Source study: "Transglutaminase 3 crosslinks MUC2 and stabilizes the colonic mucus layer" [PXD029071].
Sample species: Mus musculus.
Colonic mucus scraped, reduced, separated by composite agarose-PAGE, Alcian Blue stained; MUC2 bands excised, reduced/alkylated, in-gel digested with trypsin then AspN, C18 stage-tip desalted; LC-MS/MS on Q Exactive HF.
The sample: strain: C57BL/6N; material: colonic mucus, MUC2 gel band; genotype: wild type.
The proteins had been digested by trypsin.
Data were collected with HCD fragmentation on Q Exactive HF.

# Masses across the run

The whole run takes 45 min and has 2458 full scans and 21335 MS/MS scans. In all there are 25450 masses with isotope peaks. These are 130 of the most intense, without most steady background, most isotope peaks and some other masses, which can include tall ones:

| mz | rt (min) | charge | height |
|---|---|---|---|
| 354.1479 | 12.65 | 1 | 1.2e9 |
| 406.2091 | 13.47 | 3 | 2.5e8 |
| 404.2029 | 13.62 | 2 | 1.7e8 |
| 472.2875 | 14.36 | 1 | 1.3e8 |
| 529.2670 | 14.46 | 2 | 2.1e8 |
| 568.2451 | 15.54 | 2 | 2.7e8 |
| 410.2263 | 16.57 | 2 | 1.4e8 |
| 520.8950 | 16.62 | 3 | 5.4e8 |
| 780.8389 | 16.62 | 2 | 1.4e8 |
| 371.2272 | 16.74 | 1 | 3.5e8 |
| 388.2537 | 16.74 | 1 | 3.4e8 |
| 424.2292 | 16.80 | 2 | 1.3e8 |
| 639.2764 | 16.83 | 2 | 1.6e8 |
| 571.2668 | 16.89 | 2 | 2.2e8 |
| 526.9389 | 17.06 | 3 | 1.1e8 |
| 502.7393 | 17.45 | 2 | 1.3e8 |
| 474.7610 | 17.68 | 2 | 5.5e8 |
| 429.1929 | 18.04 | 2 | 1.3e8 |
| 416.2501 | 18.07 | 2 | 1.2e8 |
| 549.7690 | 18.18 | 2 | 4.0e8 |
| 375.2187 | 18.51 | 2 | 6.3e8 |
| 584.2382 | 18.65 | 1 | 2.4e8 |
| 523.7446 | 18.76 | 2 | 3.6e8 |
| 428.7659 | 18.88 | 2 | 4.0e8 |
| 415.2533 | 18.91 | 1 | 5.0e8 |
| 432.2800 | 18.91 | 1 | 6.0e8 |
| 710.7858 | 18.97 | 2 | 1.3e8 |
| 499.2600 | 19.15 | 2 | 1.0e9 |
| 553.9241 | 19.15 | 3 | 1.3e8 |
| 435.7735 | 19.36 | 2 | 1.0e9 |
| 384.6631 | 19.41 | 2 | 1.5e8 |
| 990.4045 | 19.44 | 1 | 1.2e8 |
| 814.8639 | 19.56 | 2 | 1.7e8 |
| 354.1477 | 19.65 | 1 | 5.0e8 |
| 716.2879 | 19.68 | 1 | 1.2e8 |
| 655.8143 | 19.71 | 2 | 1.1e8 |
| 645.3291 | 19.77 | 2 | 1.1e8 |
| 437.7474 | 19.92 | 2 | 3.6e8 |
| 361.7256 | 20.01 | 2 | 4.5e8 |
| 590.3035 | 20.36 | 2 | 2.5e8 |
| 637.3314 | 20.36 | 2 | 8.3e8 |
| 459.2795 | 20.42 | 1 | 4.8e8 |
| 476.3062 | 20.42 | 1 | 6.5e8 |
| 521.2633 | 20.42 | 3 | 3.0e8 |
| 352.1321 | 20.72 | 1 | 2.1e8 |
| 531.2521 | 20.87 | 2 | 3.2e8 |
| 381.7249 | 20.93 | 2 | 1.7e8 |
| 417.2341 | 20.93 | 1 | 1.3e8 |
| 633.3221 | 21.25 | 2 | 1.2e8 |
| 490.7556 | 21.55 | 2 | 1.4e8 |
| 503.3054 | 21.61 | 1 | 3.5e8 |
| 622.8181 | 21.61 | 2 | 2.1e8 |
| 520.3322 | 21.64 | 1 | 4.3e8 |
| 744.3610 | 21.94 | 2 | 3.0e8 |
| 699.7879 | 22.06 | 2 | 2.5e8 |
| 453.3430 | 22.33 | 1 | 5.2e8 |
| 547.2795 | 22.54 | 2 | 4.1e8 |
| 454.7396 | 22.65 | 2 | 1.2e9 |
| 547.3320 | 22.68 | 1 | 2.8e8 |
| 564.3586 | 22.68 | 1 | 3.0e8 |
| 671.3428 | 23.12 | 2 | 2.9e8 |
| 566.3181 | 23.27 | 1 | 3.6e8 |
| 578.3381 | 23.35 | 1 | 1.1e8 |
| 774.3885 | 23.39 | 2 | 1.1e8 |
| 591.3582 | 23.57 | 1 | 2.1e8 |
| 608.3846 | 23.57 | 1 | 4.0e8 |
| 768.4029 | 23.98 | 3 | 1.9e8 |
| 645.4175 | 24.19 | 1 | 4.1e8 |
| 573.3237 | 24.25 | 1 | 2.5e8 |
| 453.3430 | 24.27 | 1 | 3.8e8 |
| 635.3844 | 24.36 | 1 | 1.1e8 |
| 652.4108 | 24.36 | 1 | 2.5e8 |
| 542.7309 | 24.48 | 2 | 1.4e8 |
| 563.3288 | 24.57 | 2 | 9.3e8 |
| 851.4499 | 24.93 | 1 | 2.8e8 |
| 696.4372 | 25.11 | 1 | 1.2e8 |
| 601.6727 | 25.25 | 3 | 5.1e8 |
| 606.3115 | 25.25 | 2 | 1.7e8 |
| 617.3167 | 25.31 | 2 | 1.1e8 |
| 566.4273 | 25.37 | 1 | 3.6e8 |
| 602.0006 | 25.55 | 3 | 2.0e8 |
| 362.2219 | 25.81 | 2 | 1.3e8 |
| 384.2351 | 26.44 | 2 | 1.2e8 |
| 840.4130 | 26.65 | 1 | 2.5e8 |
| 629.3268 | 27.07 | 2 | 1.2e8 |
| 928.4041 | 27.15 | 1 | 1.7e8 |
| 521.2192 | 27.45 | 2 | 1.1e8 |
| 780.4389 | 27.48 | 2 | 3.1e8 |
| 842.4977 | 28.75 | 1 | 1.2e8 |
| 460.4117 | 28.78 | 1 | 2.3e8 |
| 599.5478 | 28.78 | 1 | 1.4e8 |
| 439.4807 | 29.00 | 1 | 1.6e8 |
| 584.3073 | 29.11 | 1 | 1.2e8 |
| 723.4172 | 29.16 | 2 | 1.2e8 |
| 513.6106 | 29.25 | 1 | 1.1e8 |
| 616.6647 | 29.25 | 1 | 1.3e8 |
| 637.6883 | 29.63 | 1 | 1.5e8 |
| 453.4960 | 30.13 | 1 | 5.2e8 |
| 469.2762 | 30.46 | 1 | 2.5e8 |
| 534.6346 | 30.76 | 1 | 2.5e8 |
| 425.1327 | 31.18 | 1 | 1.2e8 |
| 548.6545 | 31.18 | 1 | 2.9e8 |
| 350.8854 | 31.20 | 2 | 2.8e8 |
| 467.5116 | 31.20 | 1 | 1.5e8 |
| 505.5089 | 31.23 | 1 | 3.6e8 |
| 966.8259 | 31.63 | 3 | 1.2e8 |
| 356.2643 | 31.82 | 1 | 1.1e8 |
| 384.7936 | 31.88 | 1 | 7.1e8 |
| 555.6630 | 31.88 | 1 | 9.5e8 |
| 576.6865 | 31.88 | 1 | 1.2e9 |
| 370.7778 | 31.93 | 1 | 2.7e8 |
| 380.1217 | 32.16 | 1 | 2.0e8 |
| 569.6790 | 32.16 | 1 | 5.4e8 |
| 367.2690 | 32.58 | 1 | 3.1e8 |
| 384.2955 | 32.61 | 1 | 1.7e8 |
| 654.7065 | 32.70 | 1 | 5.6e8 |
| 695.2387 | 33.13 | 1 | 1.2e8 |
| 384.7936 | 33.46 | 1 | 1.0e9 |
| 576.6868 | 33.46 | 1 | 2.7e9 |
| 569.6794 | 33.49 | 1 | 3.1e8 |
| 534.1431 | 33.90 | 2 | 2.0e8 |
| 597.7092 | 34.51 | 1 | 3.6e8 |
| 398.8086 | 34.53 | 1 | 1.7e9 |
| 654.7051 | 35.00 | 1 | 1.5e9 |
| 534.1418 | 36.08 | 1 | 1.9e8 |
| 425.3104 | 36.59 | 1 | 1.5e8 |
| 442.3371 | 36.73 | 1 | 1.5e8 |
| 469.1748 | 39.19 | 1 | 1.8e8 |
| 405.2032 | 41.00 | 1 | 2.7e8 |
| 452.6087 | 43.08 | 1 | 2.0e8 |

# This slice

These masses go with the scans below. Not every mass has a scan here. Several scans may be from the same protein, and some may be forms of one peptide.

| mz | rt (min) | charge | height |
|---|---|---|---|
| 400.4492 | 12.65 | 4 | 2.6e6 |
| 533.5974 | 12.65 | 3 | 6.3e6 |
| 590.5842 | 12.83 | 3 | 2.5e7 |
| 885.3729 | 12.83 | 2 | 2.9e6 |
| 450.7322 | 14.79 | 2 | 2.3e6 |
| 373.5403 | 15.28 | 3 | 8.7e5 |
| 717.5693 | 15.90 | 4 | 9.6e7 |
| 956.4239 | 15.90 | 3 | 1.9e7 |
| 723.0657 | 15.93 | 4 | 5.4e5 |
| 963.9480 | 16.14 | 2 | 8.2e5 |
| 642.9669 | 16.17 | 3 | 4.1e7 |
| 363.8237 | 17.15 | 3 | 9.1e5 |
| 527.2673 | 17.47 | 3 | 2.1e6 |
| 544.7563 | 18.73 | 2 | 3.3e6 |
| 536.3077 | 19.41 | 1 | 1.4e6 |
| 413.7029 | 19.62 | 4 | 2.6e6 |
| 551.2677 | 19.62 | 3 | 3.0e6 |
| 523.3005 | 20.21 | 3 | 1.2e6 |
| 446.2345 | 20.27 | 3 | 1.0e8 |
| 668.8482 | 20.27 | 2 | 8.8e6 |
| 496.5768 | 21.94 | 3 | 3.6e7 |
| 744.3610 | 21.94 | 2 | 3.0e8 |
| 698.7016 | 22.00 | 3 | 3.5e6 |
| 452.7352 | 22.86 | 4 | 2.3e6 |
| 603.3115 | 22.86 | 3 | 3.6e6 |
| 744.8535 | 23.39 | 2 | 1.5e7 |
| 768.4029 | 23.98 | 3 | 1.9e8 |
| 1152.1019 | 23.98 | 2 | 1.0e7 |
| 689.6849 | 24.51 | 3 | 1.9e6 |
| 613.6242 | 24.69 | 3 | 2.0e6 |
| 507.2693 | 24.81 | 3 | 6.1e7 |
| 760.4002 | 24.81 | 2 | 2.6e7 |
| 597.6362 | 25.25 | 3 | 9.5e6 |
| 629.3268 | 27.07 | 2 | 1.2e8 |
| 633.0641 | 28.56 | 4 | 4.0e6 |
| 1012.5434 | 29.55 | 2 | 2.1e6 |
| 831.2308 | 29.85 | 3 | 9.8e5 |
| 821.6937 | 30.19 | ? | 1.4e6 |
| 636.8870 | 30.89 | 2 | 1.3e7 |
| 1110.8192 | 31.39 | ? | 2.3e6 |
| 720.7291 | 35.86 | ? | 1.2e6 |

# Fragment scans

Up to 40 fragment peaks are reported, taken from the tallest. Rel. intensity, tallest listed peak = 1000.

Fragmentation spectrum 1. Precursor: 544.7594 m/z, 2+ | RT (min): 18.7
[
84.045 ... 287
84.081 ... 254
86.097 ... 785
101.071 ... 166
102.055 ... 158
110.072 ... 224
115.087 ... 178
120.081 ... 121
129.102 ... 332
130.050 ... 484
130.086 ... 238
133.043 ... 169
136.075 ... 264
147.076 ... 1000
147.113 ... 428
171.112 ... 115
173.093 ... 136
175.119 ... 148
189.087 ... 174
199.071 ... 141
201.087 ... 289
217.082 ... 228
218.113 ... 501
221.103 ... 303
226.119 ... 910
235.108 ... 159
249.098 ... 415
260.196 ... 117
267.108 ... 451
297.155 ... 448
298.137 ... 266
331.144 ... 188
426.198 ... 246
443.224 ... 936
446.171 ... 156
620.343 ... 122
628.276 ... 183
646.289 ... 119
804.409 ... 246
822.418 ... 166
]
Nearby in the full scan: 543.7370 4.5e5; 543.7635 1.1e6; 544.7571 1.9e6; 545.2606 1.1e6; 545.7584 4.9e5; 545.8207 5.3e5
Putative IDs: unknown

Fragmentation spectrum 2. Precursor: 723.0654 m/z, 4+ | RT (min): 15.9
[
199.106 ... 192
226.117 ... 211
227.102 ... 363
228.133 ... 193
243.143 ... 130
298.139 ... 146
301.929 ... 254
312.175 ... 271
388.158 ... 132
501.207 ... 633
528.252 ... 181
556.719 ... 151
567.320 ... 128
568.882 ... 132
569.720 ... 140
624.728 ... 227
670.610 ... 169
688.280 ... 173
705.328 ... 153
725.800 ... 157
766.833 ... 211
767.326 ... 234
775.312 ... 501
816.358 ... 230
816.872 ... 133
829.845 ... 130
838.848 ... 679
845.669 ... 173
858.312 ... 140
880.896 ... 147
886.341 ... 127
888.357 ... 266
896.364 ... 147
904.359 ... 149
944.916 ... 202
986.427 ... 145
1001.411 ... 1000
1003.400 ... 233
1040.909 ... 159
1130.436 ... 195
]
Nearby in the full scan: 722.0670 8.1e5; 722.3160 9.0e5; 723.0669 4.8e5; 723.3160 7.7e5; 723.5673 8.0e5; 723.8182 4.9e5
Putative IDs:
#1 INKPEVQC(cam)EDPEAVQEPESC(cam)SEHR and a sodium ion in place of a proton (+21.982 Da), position not fixed by the fragments	90%
From: Mucin-2 (Muc2, Q80Z19)
Matched peaks:
- y8, 1001.411
- y14^2, 838.848
- y8^2, 501.207
- y6, 775.312
- PE internal, 227.102
- y2, 312.175
- b14^2, 816.358
- b13^2, 766.833
- b16^2, 944.916
- y9, 1130.436
- b2, 228.133
- PE-28 internal, 199.106
- y4, 528.252
- y5, 688.280
- y17^2, 1040.909
- y9-18^2, 556.719
- y7, 904.359
- y15^2, 896.364
- y6^2, 388.158
- NK internal, 243.143
- y14-18^2, 829.845
- y7-18, 886.341

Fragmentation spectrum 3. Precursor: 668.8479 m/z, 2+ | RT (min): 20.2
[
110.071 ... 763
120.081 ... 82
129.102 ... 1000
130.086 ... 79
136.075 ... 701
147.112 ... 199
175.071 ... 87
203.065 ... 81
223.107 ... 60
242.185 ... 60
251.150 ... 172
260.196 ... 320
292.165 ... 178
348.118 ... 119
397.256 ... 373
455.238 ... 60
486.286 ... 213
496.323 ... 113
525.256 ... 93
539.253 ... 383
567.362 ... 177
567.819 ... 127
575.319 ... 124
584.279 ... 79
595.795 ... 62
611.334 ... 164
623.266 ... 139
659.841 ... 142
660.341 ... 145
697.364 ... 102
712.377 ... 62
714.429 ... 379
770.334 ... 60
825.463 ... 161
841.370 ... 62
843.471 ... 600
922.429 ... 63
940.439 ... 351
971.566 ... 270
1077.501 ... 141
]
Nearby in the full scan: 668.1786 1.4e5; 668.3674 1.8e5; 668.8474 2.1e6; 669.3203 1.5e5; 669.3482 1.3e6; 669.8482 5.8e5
Putative IDs:
#1 DSYKEFAVHLK	99%
From: Mucin-2 (Muc2, Q80Z19)
Matched peaks:
- y1-18, 129.102
- imm H, 110.071
- imm Y, 136.075
- y7, 843.471
- b9^2, 539.253
- y6, 714.429
- y3, 397.256
- b8, 940.439
- y2, 260.196
- y8, 971.566
- y8^2, 486.286
- y1, 147.112
- YK internal, 292.165
- y5, 567.362
- HL internal, 251.150
- y10^2, 611.334
- y7-18, 825.463
- prec-17^2, 660.341
- prec-18^2, 659.841
- b9, 1077.501
- b5, 623.266
- y9^2, 567.819
- b3-18, 348.118
- y4, 496.323
- a2, 175.071
- imm F, 120.081
- b2, 203.065
- y1-17, 130.086
- b8-18, 922.429
- b7, 841.370
- b10^2, 595.795
- y2-18, 242.185
- b6, 770.334
- FAVH internal, 455.238

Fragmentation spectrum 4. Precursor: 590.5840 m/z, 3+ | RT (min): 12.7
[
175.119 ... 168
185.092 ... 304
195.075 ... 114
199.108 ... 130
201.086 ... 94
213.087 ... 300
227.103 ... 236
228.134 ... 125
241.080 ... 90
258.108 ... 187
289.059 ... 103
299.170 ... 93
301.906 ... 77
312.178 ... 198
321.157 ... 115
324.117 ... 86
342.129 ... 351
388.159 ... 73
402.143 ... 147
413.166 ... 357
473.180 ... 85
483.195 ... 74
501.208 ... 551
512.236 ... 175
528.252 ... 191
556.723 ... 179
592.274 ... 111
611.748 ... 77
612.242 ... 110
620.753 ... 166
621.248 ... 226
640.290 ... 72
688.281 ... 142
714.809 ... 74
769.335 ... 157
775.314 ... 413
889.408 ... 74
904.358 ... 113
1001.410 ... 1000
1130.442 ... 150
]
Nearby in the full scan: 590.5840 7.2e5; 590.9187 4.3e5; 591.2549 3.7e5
Relative to scan 2, this peptide measures about 1119.50 Da lighter. The peaks in common include that scan's y4, y5, y6, y6^2, y7, y8, y8^2 and y9.
Putative IDs:
#1 DPEAVQEPESC(cam)SEHR	98%
From: Mucin-2 (Muc2, Q80Z19)
Matched peaks:
- y8, 1001.410
- y8^2, 501.208
- y6, 775.314
- b4, 413.166
- b3, 342.129
- a2, 185.092
- b2, 213.087
- PE internal, 227.103
- y10-17^2, 621.248
- y2, 312.178
- y4, 528.252
- QE internal, 258.108
- y9-18^2, 556.723
- b5, 512.236
- y1, 175.119
- y10-18^2, 620.753
- b7, 769.335
- y9, 1130.442
- y5, 688.281
- PE-28 internal, 199.108
- VQ internal, 228.134
- b2-18, 195.075
- y7, 904.358
- EA internal, 201.086
- AVQ internal, 299.170
- b3-18, 324.117
- y12^2, 714.809
- y6^2, 388.159
- b6, 640.290

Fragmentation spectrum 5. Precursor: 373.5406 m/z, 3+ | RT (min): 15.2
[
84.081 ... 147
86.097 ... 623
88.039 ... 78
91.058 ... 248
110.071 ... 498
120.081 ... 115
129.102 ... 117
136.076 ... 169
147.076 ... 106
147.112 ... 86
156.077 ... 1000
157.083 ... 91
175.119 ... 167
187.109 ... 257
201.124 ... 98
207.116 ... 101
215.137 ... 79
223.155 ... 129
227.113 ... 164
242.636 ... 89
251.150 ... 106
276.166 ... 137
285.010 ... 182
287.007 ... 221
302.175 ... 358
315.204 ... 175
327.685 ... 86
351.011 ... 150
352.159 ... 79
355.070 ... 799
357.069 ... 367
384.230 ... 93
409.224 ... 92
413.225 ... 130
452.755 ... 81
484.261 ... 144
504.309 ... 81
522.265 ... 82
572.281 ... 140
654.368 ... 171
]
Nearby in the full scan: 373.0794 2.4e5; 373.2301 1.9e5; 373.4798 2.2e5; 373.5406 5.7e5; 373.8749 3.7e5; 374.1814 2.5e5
Putative IDs:
#1 DVHLGIAHTR	99%
From: Glutamine--fructose-6-phosphate aminotransferase [isomerizing] 1 (Gfpt1, P47856)
Matched peaks:
- imm L/I, 86.097
- imm H, 110.071
- y8^3, 302.175
- a2, 187.109
- y6, 654.368
- y1, 175.119
- y4, 484.261
- y2, 276.166
- y3, 413.225
- y3^2, 207.116
- y7^2, 384.230
- y4^2, 242.636
- y6^2, 327.685
- b5, 522.265
- y8^2, 452.755
- b3, 352.159
- a1, 88.039

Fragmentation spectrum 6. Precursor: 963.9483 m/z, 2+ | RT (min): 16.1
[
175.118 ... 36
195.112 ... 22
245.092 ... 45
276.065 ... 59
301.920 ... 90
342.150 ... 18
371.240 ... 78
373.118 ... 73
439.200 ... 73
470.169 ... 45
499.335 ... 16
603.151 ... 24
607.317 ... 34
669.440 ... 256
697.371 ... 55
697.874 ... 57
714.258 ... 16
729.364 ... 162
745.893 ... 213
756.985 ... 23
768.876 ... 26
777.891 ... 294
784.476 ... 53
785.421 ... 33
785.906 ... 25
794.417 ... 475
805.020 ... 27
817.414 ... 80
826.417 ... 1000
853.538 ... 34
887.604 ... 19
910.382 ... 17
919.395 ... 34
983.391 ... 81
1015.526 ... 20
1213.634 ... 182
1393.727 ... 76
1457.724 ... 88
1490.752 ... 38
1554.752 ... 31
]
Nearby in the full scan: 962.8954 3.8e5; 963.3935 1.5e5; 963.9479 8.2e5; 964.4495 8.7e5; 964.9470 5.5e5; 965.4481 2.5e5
Putative IDs:
#1 C(cam)DPPPM(ox)PTC(cam)AN(deam)GLKPVR	95%
#2 C(cam)DPPP(ox)MPTC(cam)AN(deam)GLKPVR	5%
From: Mucin-2 (Muc2, Q80Z19)
Matched peaks, assuming the first:
- y15^2, 826.417
- y15-64^2, 794.417
- y14^2, 777.891
- y6, 669.440
- y14-64^2, 745.893
- y11, 1213.634
- y13^2, 729.364
- y13, 1457.724
- y15-18^2, 817.414
- y3, 371.240
- y13-64, 1393.727
- PPPM(ox) internal, 439.200
- b3, 373.118
- b2, 276.065
- y13-64^2+i, 697.874
- y13-64^2, 697.371
- b4, 470.169
- y1, 175.118
- y11^2, 607.317
- PP internal, 195.112
- y9, 1015.526
- PPM(ox) internal, 342.150
- y4, 499.335
- b6, 714.258

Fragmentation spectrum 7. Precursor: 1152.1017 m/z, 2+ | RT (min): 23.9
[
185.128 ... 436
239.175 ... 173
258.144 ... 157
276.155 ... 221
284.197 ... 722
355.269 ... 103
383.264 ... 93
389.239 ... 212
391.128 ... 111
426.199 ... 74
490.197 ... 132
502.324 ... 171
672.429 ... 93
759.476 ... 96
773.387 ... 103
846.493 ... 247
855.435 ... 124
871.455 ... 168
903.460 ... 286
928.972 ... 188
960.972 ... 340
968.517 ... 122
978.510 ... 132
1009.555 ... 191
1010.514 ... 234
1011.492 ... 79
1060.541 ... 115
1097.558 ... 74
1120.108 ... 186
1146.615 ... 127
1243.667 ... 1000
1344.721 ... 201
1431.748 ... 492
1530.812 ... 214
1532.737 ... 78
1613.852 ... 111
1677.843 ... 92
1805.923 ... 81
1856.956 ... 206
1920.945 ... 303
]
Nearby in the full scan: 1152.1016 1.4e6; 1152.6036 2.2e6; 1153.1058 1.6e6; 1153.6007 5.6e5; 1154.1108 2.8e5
Putative IDs:
#1 LAVVN(deam)GAM(ox)VSTPHYSSGLLIEK	99%
From: Mucin-2 (Muc2, Q80Z19)
Matched peaks:
- y11, 1243.667
- b3, 284.197
- y13, 1431.748
- b2, 185.128
- y18^2, 960.972
- y18, 1920.945
- y17^2, 903.460
- y8, 846.493
- y19^2, 1010.514
- y2, 276.155
- y14, 1530.812
- y3, 389.239
- y12, 1344.721
- y9, 1009.555
- y18-64^2, 928.972
- prec-64^2, 1120.108
- y4, 502.324
- y17-64^2, 871.455
- y2-18, 258.144
- y19-64^2, 978.510
- y10, 1146.615
- b9-17, 855.435
- b11, 1060.541
- y15-64, 1613.852
- N(deam)GAM(ox) internal, 391.128
- a4, 355.269
- b8, 773.387
- b4, 383.264
- y6, 672.429
- y15, 1677.843
- y17, 1805.923

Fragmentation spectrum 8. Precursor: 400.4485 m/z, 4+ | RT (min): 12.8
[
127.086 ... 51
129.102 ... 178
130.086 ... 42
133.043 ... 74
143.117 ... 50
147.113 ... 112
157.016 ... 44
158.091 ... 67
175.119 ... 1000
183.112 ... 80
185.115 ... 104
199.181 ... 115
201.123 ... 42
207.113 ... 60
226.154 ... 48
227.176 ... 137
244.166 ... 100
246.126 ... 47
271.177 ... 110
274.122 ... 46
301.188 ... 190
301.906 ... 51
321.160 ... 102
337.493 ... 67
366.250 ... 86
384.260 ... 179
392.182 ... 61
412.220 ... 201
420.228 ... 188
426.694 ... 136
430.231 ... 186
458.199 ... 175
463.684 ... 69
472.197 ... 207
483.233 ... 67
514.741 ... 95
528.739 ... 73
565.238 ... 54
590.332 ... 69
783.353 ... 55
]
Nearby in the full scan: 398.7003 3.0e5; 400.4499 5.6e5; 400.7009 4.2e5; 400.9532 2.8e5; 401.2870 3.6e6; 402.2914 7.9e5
Putative IDs:
#1 KC(cam)QQTHC(cam)IIEGPK	99%
From: Mucin-2 (Muc2, Q80Z19)
Matched peaks:
- b7^2, 472.197
- y4-18, 412.220
- y3, 301.188
- y4, 430.231
- y1-18, 129.102
- y1, 147.113
- y2, 244.166
- imm C(cam), 133.043
- b8^2, 528.739
- b7-17^2, 463.684
- b6^2, 392.182
- b6, 783.353
- y2-18, 226.154
- y1-17, 130.086

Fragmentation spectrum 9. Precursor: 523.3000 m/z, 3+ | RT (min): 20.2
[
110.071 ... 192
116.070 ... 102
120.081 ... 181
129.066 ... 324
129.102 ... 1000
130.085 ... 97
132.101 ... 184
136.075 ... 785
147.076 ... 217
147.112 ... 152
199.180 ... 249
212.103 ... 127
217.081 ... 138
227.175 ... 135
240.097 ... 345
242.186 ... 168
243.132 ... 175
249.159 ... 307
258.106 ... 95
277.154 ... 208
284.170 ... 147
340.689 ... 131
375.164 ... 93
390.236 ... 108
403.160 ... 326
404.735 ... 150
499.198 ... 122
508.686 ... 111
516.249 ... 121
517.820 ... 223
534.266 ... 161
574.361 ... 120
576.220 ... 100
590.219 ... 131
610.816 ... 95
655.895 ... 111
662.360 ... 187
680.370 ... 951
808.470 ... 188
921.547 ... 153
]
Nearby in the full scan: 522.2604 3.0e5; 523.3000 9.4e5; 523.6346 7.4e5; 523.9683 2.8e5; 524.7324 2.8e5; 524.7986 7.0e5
Putative IDs:
#1 Q(deam)QYIILKPGEIHK	75%
#2 QQ(deam)YIILKPGEIHK	25%
From: Mucin-2 (Muc2, Q80Z19)
Matched peaks, assuming the first:
- y1-18, 129.102
- y6, 680.370
- imm Y, 136.075
- b2-18, 240.097
- b3-18, 403.160
- YI-28 internal, 249.159
- II-28 internal, 199.180
- y9^2, 517.820
- YI internal, 277.154
- imm H, 110.071
- y7, 808.470
- y6-18, 662.360
- EI internal, 243.132
- LK internal, 242.186
- PGEIH internal, 534.266
- y8, 921.547
- y1, 147.112
- y7^2, 404.735
- y2, 284.170
- II internal, 227.175
- y6^2, 340.689
- b4-18, 516.249
- y10^2, 574.361
- y11^2, 655.895
- YII internal, 390.236
- y1-17, 130.085
- b2, 258.106

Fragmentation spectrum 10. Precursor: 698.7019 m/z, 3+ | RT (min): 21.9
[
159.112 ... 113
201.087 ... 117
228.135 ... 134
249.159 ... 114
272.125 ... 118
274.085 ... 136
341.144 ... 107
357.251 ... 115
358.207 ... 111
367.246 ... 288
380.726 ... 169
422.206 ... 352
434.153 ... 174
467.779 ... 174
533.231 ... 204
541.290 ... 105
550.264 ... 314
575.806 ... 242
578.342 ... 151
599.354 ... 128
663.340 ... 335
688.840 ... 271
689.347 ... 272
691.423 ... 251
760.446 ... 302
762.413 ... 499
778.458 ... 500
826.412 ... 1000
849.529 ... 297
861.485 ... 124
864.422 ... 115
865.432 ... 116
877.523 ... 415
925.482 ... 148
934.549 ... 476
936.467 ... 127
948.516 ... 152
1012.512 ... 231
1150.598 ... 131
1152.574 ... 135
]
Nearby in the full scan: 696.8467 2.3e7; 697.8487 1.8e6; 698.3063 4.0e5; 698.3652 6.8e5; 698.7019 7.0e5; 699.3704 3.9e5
Putative IDs:
#1 HLYLRGGAGVGSMTKIYGGR with an M+1 precursor	30%
#2 something else	70%
From: Small ribosomal subunit protein eS19 (Rps19, Q9CZX8), if the peptide is right
Matched peaks:
- b12-18^2, 575.806
- y9, 1012.512
- b9, 925.482
- b12-18, 1150.598
- b11^2, 541.290

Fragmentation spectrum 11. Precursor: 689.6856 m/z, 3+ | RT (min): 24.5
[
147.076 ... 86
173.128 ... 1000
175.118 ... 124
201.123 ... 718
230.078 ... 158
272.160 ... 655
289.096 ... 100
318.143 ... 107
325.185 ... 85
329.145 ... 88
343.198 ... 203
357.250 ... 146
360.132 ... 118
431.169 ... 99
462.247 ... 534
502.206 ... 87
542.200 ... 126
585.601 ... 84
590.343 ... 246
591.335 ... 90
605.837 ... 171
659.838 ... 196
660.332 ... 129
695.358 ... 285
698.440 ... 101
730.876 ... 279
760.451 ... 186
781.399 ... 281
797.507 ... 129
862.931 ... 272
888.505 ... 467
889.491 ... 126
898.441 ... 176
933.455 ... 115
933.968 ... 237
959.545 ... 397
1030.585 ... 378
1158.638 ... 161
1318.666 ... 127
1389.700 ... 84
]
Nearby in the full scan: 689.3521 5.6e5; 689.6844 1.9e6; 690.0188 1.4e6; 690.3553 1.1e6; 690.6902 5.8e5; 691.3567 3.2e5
Putative IDs:
#1 SLAAYTAAC(cam)QAAGAAVKPW(kyn)R	90%
From: Mucin-2 (Fcgbp, E9Q9C6)
Matched peaks:
- a2, 173.128
- b2, 201.123
- b3, 272.160
- y3, 462.247
- y8, 888.505
- y9, 959.545
- y10, 1030.585
- y13^2, 695.358
- y15^2, 781.399
- y14^2, 730.876
- y16^2, 862.931
- y4, 590.343
- y18^2, 933.968
- b4, 343.198
- y12^2, 659.838
- y6, 760.451
- y11, 1158.638
- b7-18, 660.332
- y12, 1318.666
- y1, 175.118
- AC(cam)Q internal, 360.132
- C(cam)Q internal, 289.096
- AAC(cam)Q internal, 431.169
- b4-18, 325.185
- y13, 1389.700

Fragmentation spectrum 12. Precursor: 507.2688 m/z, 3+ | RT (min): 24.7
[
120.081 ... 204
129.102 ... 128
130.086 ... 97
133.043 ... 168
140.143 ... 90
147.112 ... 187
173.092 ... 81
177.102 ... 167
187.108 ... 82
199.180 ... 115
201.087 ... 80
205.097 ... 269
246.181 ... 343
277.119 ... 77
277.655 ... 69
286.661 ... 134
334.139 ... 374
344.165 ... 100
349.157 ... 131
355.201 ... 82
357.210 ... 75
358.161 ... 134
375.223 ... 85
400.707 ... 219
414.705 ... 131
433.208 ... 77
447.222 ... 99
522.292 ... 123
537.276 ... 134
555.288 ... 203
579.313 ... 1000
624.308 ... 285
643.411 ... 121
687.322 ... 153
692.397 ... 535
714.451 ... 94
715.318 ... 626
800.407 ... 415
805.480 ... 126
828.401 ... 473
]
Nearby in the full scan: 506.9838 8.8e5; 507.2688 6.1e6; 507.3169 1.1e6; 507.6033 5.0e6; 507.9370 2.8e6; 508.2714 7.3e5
Putative IDs:
#1 AERPTC(cam)LLGFEVK	99%
From: Mucin-2 (Muc2, Q80Z19)
Matched peaks:
- y5, 579.313
- b6, 715.318
- y6, 692.397
- b7, 828.401
- a7, 800.407
- GFE internal, 334.139
- y2, 246.181
- GF internal, 205.097
- imm F, 120.081
- b5, 555.288
- y1, 147.112
- imm C(cam), 133.043
- GF-28 internal, 177.102
- a6, 687.322
- b5-18, 537.276
- b6^2, 358.161
- b6-18^2, 349.157
- b7^2, 414.705
- y1-18, 129.102
- y7, 805.480
- y4, 522.292
- LGFE internal, 447.222
- y1-17, 130.086
- y3, 375.223
- a2, 173.092
- b2, 201.087
- FE internal, 277.119
- GFEV internal, 433.208
- y3-18, 357.210

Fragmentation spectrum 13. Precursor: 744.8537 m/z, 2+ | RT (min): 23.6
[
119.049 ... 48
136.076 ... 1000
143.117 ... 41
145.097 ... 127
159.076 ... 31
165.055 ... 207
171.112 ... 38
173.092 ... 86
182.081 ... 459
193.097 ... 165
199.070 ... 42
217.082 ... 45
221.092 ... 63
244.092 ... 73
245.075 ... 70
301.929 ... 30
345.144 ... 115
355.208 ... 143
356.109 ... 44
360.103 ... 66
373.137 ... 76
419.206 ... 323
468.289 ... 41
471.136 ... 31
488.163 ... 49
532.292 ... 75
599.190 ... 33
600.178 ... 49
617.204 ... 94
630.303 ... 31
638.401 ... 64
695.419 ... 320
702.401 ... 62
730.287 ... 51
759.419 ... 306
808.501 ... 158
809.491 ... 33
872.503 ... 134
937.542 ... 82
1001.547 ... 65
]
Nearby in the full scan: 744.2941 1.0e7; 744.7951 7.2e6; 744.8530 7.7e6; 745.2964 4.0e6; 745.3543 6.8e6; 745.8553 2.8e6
Putative IDs:
#1 N(deam)EDQEIGGIIPM(ox)R	90%
#2 N(deam)EDQEIGGIIP(ox)MR	5%
From: Mucin-2 (Muc2, Q80Z19)
Matched peaks, assuming the first:
- y3, 419.206
- y7-64, 695.419
- y7, 759.419
- y8-64, 808.501
- y3-64, 355.208
- y8, 872.503
- b5, 617.204
- y9-64, 937.542
- EDQ internal, 373.137
- y4, 532.292
- b2, 245.075
- b3, 360.103
- y9, 1001.547
- y6-64, 638.401
- y6, 702.401
- b6, 730.287
- b5-17, 600.178
- b4, 488.163
- a2, 217.082
- b5-18, 599.190
- b4-17, 471.136

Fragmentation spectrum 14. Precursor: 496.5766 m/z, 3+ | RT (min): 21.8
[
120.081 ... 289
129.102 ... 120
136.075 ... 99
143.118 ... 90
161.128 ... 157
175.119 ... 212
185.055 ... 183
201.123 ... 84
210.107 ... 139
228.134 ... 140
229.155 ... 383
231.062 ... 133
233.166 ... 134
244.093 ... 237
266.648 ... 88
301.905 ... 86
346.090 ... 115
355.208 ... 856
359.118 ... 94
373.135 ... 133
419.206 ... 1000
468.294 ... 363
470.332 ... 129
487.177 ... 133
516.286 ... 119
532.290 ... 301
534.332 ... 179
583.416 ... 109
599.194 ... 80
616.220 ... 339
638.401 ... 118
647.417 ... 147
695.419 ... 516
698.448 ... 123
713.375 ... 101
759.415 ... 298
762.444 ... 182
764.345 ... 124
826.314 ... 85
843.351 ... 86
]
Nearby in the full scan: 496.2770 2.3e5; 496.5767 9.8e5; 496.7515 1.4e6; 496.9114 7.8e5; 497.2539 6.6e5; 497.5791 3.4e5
Relative to scan 13, this peptide measures about 0.98 Da lighter. The peaks in common include scan 13's y3, y4 and y7. Shifted by that mass: scan 13's b2 to 244.093, b3 to 359.118, b4 to 487.177, b5 to 616.220.
Putative IDs:
#1 NEDQEIGGIIPM(ox)R	98%
From: Mucin-2 (Muc2, Q80Z19)
Matched peaks:
- y3, 419.206
- y3-64, 355.208
- y7-64, 695.419
- y4-64, 468.294
- b5, 616.220
- y4, 532.290
- y7, 759.415
- b2, 244.093
- y1, 175.119
- IGG internal, 228.134
- y3^2, 210.107
- EDQ internal, 373.135
- b4, 487.177
- y6-64, 638.401
- b3, 359.118
- y4^2, 266.648
- b8, 843.351
- b8-17, 826.314
- b5-17, 599.194

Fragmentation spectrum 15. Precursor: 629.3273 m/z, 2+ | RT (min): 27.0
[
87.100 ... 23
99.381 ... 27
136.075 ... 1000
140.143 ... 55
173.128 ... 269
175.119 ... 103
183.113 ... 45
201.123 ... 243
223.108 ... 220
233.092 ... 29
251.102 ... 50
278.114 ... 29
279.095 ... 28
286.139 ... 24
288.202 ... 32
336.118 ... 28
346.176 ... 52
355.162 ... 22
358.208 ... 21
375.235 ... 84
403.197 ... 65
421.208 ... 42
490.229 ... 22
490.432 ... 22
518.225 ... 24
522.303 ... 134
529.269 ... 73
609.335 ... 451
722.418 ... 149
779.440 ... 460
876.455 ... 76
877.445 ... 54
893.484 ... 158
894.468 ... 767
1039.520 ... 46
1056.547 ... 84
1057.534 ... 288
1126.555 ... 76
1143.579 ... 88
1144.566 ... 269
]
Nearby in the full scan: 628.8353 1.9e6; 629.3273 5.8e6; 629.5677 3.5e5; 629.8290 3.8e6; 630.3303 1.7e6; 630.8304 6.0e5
Putative IDs:
#1 ISYN(deam)GLSFSIR	99%
From: Mucin-2 (Muc2, Q80Z19)
Matched peaks:
- imm Y, 136.075
- y8, 894.468
- y7, 779.440
- y5, 609.335
- y9, 1057.534
- a2, 173.128
- y10, 1144.566
- b2, 201.123
- SY-28 internal, 223.108
- y6, 722.418
- y4, 522.303
- y1, 175.119
- y3, 375.235
- y10-18, 1126.555
- y8-18, 876.455
- y9^2, 529.269
- y8-17, 877.445
- b3-18, 346.176
- SY internal, 251.102
- y9-18, 1039.520
- b2-18, 183.113
- y2, 288.202
- SY-18 internal, 233.092
- YN(deam)G internal, 336.118
- b5-18, 518.225
- N(deam)GL internal, 286.139
- y3-17, 358.208

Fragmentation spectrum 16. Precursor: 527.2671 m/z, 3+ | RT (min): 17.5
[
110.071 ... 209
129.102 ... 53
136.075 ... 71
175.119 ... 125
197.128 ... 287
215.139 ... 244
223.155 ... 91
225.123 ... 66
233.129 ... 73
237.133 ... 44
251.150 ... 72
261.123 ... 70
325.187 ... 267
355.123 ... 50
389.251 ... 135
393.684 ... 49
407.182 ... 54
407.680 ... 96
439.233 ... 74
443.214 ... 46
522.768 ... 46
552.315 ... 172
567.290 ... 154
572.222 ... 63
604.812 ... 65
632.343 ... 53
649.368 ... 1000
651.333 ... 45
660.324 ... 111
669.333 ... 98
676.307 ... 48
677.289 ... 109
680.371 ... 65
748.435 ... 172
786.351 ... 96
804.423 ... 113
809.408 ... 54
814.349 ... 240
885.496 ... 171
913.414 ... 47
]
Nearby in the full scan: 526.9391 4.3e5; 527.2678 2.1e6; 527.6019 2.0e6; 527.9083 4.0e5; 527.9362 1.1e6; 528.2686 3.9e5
Putative IDs:
#1 Q(deam)LEEGHHVPYITR	80%
#2 QLEEGHHVPYITR with an M+1 precursor	15%
From: Mucin-2 (Muc2, Q80Z19)
Matched peaks, assuming the first:
- y5, 649.368
- VP internal, 197.128
- y5^2, 325.187
- a2, 215.139
- b7-18, 814.349
- imm H, 110.071
- y6, 748.435
- y4, 552.315
- y7, 885.496
- y3, 389.251
- y1, 175.119
- y11-18^2, 660.324
- b6-18, 677.289
- y11^2, 669.333
- b7-18^2, 407.680
- PY-28 internal, 233.129
- imm Y, 136.075
- PY internal, 261.123
- b2-18, 225.123
- y10^2, 604.812
- y5-17, 632.343
- b8-18, 913.414
- HV internal, 237.133

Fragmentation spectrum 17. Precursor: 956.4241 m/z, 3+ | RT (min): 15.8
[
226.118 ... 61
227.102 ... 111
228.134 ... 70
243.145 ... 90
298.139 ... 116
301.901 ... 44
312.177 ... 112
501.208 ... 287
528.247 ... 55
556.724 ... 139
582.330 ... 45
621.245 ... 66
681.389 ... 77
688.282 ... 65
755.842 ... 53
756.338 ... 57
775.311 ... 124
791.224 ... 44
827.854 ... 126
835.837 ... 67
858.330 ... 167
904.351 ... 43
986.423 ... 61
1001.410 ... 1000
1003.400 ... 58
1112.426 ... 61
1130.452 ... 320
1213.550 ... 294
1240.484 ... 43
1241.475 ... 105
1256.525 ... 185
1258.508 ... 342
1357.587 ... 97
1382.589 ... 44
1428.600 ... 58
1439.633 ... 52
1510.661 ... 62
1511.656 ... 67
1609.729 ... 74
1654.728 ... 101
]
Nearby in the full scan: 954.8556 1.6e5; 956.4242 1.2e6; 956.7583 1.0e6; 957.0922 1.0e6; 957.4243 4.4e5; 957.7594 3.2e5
Against scan 2, the neutral mass is about 21.98 Da lighter. Recurring here: scan 2's y2, y4, y5, y6, y7, y8, y8^2 and y9. Moved by the same mass, divided by the ion's charge: that scan's b13^2 to 755.842, y14^2 to 827.854.
Putative IDs:
#1 INKPEVQC(cam)EDPEAVQEPESC(cam)SEHR	99%
From: Mucin-2 (Muc2, Q80Z19)
Matched peaks:
- y8, 1001.410
- y10, 1258.508
- y9, 1130.452
- b10, 1213.550
- y8^2, 501.208
- y21^2, 1256.525
- y9-18^2, 556.724
- y14^2, 827.854
- y6, 775.311
- PEA internal, 298.139
- y2, 312.177
- PE internal, 227.102
- y10-17, 1241.475
- y14, 1654.728
- y11, 1357.587
- NK internal, 243.145
- b6, 681.389
- b14, 1609.729
- b2, 228.134
- b13+i, 1511.656
- y10-17^2, 621.245
- y5, 688.282
- b13, 1510.661
- y9-18, 1112.426
- y12, 1428.600
- b13^2+i, 756.338
- y4, 528.247
- b13^2, 755.842
- b12, 1439.633
- b5, 582.330
- y10-18, 1240.484
- y7, 904.351

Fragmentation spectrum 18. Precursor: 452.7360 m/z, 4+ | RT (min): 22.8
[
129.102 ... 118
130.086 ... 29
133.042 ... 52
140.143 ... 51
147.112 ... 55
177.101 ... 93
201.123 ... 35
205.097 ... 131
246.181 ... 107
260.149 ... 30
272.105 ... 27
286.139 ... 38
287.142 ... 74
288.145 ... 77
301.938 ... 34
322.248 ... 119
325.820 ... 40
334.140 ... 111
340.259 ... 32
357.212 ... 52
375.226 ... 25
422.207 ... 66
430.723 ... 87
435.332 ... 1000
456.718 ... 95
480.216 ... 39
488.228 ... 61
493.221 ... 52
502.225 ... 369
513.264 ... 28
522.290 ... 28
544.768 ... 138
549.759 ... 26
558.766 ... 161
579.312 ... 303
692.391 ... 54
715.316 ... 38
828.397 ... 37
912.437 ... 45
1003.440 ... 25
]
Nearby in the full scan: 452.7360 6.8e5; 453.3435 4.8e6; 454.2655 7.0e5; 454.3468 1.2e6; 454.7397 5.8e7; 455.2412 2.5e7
Against scan 12, this peptide measures about 288.13 Da heavier. Shared peaks include that scan's y1, y2, y3, y4, y5 and y6. Moved by the same mass, divided by the ion's charge: that scan's b6 to 1003.440 (b8 here), b6^2 to 502.225 (b8^2 here), b7^2 to 558.766 (b9^2 here).
Putative IDs:
#1 C(cam)KAERPTC(cam)LLGFEVK	99%
From: Mucin-2 (Muc2, Q80Z19)
Matched peaks:
- b8^2, 502.225
- y5, 579.312
- b9^2, 558.766
- y1-18, 129.102
- GFE internal, 334.140
- y2, 246.181
- b7^2, 422.207
- y1, 147.112
- y6, 692.391
- y3-18, 357.212
- a1, 133.042
- b8-18^2, 493.221
- y1-17, 130.086
- y4, 522.290
- b2-17, 272.105
- b9-18^2, 549.759
- y3, 375.226
- b8, 1003.440

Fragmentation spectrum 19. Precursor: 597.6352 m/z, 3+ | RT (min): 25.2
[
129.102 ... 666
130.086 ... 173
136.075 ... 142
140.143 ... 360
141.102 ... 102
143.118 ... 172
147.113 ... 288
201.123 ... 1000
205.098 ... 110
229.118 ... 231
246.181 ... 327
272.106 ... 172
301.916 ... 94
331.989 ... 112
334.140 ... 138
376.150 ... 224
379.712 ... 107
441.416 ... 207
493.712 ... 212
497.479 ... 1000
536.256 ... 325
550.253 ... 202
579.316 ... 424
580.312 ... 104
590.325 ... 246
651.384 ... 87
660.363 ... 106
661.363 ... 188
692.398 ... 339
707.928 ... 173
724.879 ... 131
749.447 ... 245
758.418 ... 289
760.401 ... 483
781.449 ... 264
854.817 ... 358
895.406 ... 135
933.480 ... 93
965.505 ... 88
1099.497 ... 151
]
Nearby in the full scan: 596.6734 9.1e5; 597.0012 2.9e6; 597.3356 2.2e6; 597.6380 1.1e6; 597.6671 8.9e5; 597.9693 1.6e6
Compared with scan 18, the neutral mass is about 17.03 Da lighter. Shared peaks include scan 18's y1, y2, y5 and y6. Moved by the same mass, divided by the ion's charge: that scan's b8^2 to 493.712, b9^2 to 550.253.
Putative IDs:
#1 C(pyrocam)KAERPTC(cam)LLGFEVK	75%
#2 something else	25%
From: Mucin-2 (Muc2, Q80Z19), if the peptide is right
Matched peaks:
- y1-18, 129.102
- y13^2, 760.401
- y5, 579.316
- y6, 692.398
- y2, 246.181
- y1, 147.113
- b8^2, 493.712
- b9^2, 550.253
- y1-17, 130.086
- b2, 272.106
- b9, 1099.497
- GFE internal, 334.140
- y12^2, 724.879
- y11^2, 660.363
- y8, 965.505

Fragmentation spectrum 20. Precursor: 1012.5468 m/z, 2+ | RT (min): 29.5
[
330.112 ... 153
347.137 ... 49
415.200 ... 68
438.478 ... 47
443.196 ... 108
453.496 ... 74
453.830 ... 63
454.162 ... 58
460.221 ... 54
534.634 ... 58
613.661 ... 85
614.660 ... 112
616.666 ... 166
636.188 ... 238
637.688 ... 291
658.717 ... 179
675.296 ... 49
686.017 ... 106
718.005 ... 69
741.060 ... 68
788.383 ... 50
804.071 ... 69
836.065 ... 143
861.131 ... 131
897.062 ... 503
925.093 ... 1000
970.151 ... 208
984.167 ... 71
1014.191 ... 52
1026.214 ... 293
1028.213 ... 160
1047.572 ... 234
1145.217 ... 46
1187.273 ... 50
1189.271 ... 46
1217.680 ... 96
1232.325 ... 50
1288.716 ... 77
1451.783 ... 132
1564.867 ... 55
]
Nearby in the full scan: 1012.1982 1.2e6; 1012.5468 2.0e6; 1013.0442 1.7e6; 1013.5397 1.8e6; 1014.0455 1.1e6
Putative IDs:
#1 QM(ox)ALIYAGIPEYEGVIIK	90%
From: Mucin 17, cell surface associated (Muc17, E9PWP7)
Matched peaks:
- y9, 1047.572
- b3-17, 330.112
- y13, 1451.783
- b4-17, 443.196
- y11, 1217.680
- y12, 1288.716
- y14, 1564.867
- b4, 460.221
- b3, 347.137

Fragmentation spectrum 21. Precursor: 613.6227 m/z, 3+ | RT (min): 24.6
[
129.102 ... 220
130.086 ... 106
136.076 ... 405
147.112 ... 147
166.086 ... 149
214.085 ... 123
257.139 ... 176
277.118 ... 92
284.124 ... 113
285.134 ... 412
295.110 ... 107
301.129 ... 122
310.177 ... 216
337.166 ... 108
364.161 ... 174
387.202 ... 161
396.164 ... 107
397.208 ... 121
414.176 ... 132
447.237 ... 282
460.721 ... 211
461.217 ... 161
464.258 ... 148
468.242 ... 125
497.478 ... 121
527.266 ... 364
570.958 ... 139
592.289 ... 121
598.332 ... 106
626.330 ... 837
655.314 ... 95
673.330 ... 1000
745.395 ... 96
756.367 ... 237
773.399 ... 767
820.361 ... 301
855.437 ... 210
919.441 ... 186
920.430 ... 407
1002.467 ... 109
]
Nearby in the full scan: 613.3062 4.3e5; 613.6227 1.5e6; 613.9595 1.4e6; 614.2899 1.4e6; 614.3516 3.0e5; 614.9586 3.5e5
Putative IDs:
#1 HFELVFM(ox)VM(ox)PEHYK	99%
From: Galectin-4 (Lgals4, Q8K419) (or a close relative)
Matched peaks:
- y5, 673.330
- b5, 626.330
- b6, 773.399
- b2, 285.134
- b7, 920.430
- imm Y, 136.076
- b4, 527.266
- y6, 820.361
- y3, 447.237
- y6-64, 756.367
- y1-18, 129.102
- y2, 310.177
- b7^2, 460.721
- y7-64, 855.437
- y7, 919.441
- a2, 257.139
- PEH internal, 364.161
- b6^2, 387.202
- y1, 147.112
- b3, 414.176
- HY internal, 301.129
- prec-64^3, 592.289
- y8-64, 1002.467
- y5^2, 337.166
- b3-18, 396.164
- FM(ox) internal, 295.110
- a5, 598.332
- y1-17, 130.086
- y5-18, 655.314
- FE internal, 277.118

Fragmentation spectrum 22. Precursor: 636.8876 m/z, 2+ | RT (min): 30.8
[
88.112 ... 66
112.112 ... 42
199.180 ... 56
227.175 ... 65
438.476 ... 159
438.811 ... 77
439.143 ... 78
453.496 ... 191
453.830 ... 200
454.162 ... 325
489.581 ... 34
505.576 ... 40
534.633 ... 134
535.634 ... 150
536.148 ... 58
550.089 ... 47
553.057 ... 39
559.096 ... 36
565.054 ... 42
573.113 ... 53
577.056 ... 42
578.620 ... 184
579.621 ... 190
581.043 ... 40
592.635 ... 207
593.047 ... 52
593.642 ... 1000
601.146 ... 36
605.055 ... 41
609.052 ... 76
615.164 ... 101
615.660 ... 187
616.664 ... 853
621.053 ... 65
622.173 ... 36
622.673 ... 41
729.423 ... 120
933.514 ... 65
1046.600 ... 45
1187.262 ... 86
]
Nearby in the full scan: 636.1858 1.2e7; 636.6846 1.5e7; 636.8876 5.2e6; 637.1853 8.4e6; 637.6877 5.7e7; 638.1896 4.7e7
Putative IDs:
#1 ILIGFPLGSSLR	90%
From: Mucin-4 (Muc4, Q8JZM8)
Matched peaks:
- y7, 729.423
- y9, 933.514
- b2, 227.175
- a2, 199.180
- y10, 1046.600

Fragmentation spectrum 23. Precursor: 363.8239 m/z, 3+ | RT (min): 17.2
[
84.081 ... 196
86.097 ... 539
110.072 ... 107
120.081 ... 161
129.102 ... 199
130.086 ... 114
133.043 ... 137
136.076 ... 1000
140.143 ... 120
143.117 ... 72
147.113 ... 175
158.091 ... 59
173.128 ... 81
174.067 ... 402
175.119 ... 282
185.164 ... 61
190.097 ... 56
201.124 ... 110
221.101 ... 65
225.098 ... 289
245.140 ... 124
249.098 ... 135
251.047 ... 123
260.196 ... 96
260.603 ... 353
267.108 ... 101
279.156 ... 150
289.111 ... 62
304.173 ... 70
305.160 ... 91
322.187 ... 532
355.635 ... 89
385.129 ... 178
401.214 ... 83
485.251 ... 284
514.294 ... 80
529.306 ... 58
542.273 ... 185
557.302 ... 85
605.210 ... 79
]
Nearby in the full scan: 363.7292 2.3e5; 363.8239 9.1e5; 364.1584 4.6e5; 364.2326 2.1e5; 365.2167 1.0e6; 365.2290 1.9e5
Putative IDs:
#1 SHC(cam)YGYFR	99%
From: Regenerating islet-derived protein 4 (Reg4, Q9D8G5)
Matched peaks:
- imm Y, 136.076
- y2, 322.187
- b2, 225.098
- y3, 485.251
- y1, 175.119
- y4, 542.273
- b3, 385.129
- imm F, 120.081
- imm C(cam), 133.043
- imm H, 110.072
- y2-17, 305.160
- b5, 605.210
- y1-17, 158.091

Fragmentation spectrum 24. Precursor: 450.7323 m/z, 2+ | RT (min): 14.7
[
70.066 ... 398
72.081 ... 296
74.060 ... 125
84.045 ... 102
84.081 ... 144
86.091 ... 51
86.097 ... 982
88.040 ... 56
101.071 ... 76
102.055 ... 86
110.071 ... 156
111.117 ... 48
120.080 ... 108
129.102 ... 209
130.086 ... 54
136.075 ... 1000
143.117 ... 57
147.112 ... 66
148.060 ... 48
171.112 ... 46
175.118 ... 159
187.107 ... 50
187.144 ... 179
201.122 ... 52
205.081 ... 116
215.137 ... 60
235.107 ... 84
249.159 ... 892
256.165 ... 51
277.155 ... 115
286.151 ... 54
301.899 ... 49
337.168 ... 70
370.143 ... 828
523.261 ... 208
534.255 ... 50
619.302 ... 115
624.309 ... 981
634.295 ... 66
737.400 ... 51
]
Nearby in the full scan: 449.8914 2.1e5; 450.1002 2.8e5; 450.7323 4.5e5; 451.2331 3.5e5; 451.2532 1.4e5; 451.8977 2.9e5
Putative IDs:
#1 YITGYQR	90%
From: Regenerating islet-derived protein 4 (Reg4, Q9D8G5)
Matched peaks:
- imm Y, 136.075
- imm L/I, 86.097
- y5, 624.309
- a2, 249.159
- y4, 523.261
- IT-28 internal, 187.144
- y1, 175.118
- imm T, 74.060
- b2, 277.155
- imm Q-17, 84.045
- imm Q, 101.071
- IT internal, 215.137
- y2-17, 286.151
- y6, 737.400

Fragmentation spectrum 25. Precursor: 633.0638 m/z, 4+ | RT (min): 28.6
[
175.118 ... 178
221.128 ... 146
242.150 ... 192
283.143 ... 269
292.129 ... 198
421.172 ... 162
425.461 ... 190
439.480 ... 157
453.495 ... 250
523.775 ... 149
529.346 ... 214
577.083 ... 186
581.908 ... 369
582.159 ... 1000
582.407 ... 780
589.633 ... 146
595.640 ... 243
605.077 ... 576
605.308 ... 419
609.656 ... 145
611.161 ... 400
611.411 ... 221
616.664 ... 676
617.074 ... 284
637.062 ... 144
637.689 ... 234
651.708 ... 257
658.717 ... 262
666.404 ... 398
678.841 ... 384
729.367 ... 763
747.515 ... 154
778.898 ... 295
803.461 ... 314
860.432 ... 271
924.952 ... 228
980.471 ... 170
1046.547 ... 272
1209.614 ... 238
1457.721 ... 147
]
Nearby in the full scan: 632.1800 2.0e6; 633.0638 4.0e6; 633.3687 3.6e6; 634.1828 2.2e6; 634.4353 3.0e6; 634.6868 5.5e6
Putative IDs:
#1 GAIFYQEYVTFYNEHHQLIR with an M+1 precursor	98%
From: Mucin-4 (Muc4, Q8JZM8)
Matched peaks:
- y11^2, 729.367
- y9^2, 605.308
- y5, 666.404
- y10^2, 678.841
- y6, 803.461
- y12^2, 778.898
- y8, 1046.547
- y13^2, 860.432
- y9, 1209.614
- y14^2, 924.952
- y4, 529.346
- b3, 242.150
- y1, 175.118
- y15-17^2, 980.471
- YQE internal, 421.172
- y8^2, 523.775
- y11, 1457.721

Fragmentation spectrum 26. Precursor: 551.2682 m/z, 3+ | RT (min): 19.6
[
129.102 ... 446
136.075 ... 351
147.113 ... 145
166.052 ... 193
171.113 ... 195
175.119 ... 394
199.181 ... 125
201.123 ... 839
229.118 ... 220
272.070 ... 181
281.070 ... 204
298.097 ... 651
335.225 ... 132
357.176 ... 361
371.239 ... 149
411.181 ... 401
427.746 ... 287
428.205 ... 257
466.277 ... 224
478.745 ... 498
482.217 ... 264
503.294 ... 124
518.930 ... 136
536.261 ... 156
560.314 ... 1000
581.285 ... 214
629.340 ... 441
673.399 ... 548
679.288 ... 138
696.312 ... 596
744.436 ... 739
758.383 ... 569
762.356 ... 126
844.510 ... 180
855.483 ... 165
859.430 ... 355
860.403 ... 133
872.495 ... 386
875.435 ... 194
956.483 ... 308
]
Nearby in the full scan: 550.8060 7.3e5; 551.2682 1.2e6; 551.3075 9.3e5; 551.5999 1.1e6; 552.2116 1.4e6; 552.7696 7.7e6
Putative IDs:
#1 C(cam)HLAVDPTEYYKR	99%
From: Mucin-2 (Muc2, Q80Z19)
Matched peaks:
- b2, 298.097
- b6, 696.312
- y5, 758.383
- y7^2, 478.745
- y4, 629.340
- b3, 411.181
- y1, 175.119
- y6, 859.430
- imm Y, 136.075
- y7, 956.483
- b4, 482.217
- y3, 466.277
- b5, 581.285
- AV internal, 171.113
- y8^2, 536.261

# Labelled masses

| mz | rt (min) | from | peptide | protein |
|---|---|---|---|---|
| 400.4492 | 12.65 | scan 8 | KC(cam)QQTHC(cam)IIEGPK | Muc2 |
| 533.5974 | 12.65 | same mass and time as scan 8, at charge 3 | KC(cam)QQTHC(cam)IIEGPK | Muc2 |
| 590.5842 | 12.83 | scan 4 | DPEAVQEPESC(cam)SEHR | Muc2 |
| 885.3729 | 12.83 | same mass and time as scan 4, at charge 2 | DPEAVQEPESC(cam)SEHR | Muc2 |
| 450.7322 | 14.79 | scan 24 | YITGYQR | Reg4 |
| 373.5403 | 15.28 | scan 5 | DVHLGIAHTR | Gfpt1 |
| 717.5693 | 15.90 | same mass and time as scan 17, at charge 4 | INKPEVQC(cam)EDPEAVQEPESC(cam)SEHR | Muc2 |
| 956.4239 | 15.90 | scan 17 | INKPEVQC(cam)EDPEAVQEPESC(cam)SEHR | Muc2 |
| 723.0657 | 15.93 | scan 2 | INKPEVQC(cam)EDPEAVQEPESC(cam)SEHR plus a sodium ion in place of a proton (+21.982 Da), site not determined | Muc2 |
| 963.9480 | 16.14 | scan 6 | C(cam)DPPPM(ox)PTC(cam)AN(deam)GLKPVR (site uncertain) | Muc2 |
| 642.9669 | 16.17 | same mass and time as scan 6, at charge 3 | C(cam)DPPPM(ox)PTC(cam)AN(deam)GLKPVR (site uncertain) | Muc2 |
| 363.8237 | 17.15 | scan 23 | SHC(cam)YGYFR | Reg4 |
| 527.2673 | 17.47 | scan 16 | Q(deam)LEEGHHVPYITR (uncertain) | Muc2 |
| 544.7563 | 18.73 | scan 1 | no label | - |
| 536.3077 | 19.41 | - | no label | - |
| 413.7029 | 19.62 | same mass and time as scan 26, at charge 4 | C(cam)HLAVDPTEYYKR | Muc2 |
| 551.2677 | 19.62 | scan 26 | C(cam)HLAVDPTEYYKR | Muc2 |
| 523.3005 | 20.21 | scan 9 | Q(deam)QYIILKPGEIHK (site uncertain) | Muc2 |
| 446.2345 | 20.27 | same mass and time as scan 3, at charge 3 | DSYKEFAVHLK | Muc2 |
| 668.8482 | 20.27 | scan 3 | DSYKEFAVHLK | Muc2 |
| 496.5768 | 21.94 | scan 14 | NEDQEIGGIIPM(ox)R | Muc2 |
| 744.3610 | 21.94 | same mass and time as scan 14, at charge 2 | NEDQEIGGIIPM(ox)R | Muc2 |
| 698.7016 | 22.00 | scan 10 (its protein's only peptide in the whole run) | HLYLRGGAGVGSMTKIYGGR with an M+1 precursor (only a guess) | Rps19, if the peptide is right (rests on one peptide) |
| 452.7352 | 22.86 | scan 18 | C(cam)KAERPTC(cam)LLGFEVK | Muc2 |
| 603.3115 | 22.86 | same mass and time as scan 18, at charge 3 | C(cam)KAERPTC(cam)LLGFEVK | Muc2 |
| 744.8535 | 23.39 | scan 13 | N(deam)EDQEIGGIIPM(ox)R (site uncertain) | Muc2 |
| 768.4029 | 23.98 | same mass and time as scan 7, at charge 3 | LAVVN(deam)GAM(ox)VSTPHYSSGLLIEK | Muc2 |
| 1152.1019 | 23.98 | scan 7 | LAVVN(deam)GAM(ox)VSTPHYSSGLLIEK | Muc2 |
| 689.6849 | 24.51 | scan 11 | SLAAYTAAC(cam)QAAGAAVKPW(kyn)R | Fcgbp |
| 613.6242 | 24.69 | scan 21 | HFELVFM(ox)VM(ox)PEHYK | Lgals4 (or a close relative) |
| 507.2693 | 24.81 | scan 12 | AERPTC(cam)LLGFEVK | Muc2 |
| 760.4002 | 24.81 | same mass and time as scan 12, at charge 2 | AERPTC(cam)LLGFEVK | Muc2 |
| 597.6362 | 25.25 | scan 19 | C(pyrocam)KAERPTC(cam)LLGFEVK (uncertain) | Muc2, if the peptide is right |
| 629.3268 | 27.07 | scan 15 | ISYN(deam)GLSFSIR | Muc2 |
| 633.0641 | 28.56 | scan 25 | GAIFYQEYVTFYNEHHQLIR with an M+1 precursor | Muc4 |
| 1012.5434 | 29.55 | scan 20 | QM(ox)ALIYAGIPEYEGVIIK | Muc17 |
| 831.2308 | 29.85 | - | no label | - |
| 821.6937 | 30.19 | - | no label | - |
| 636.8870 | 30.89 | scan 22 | ILIGFPLGSSLR | Muc4 |
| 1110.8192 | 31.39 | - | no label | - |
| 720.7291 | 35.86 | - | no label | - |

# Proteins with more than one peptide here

- Scans 2, 3, 4, 6, 7, 8, 9, 12, 13, 14, 15, 16, 17, 18 and 26: 13 peptides of Mucin-2 (Muc2, Q80Z19). These scans cover residues 66-76, 106-127, 197-220, 599-611, 938-950, 2942-2954, 3849-3865, 3999-4009, 4288-4302 and 4385-4410 of its 4576 residues. Scan 19 may belong here too.
- Scans 22 and 25: 2 peptides of Mucin-4 (Muc4, Q8JZM8). These scans cover residues 2405-2416 and 2470-2489 of its 3470 residues.
- Scans 23 and 24: 2 peptides of Regenerating islet-derived protein 4 (Reg4, Q9D8G5). These scans cover residues 38-45 and 81-87 of its 157 residues.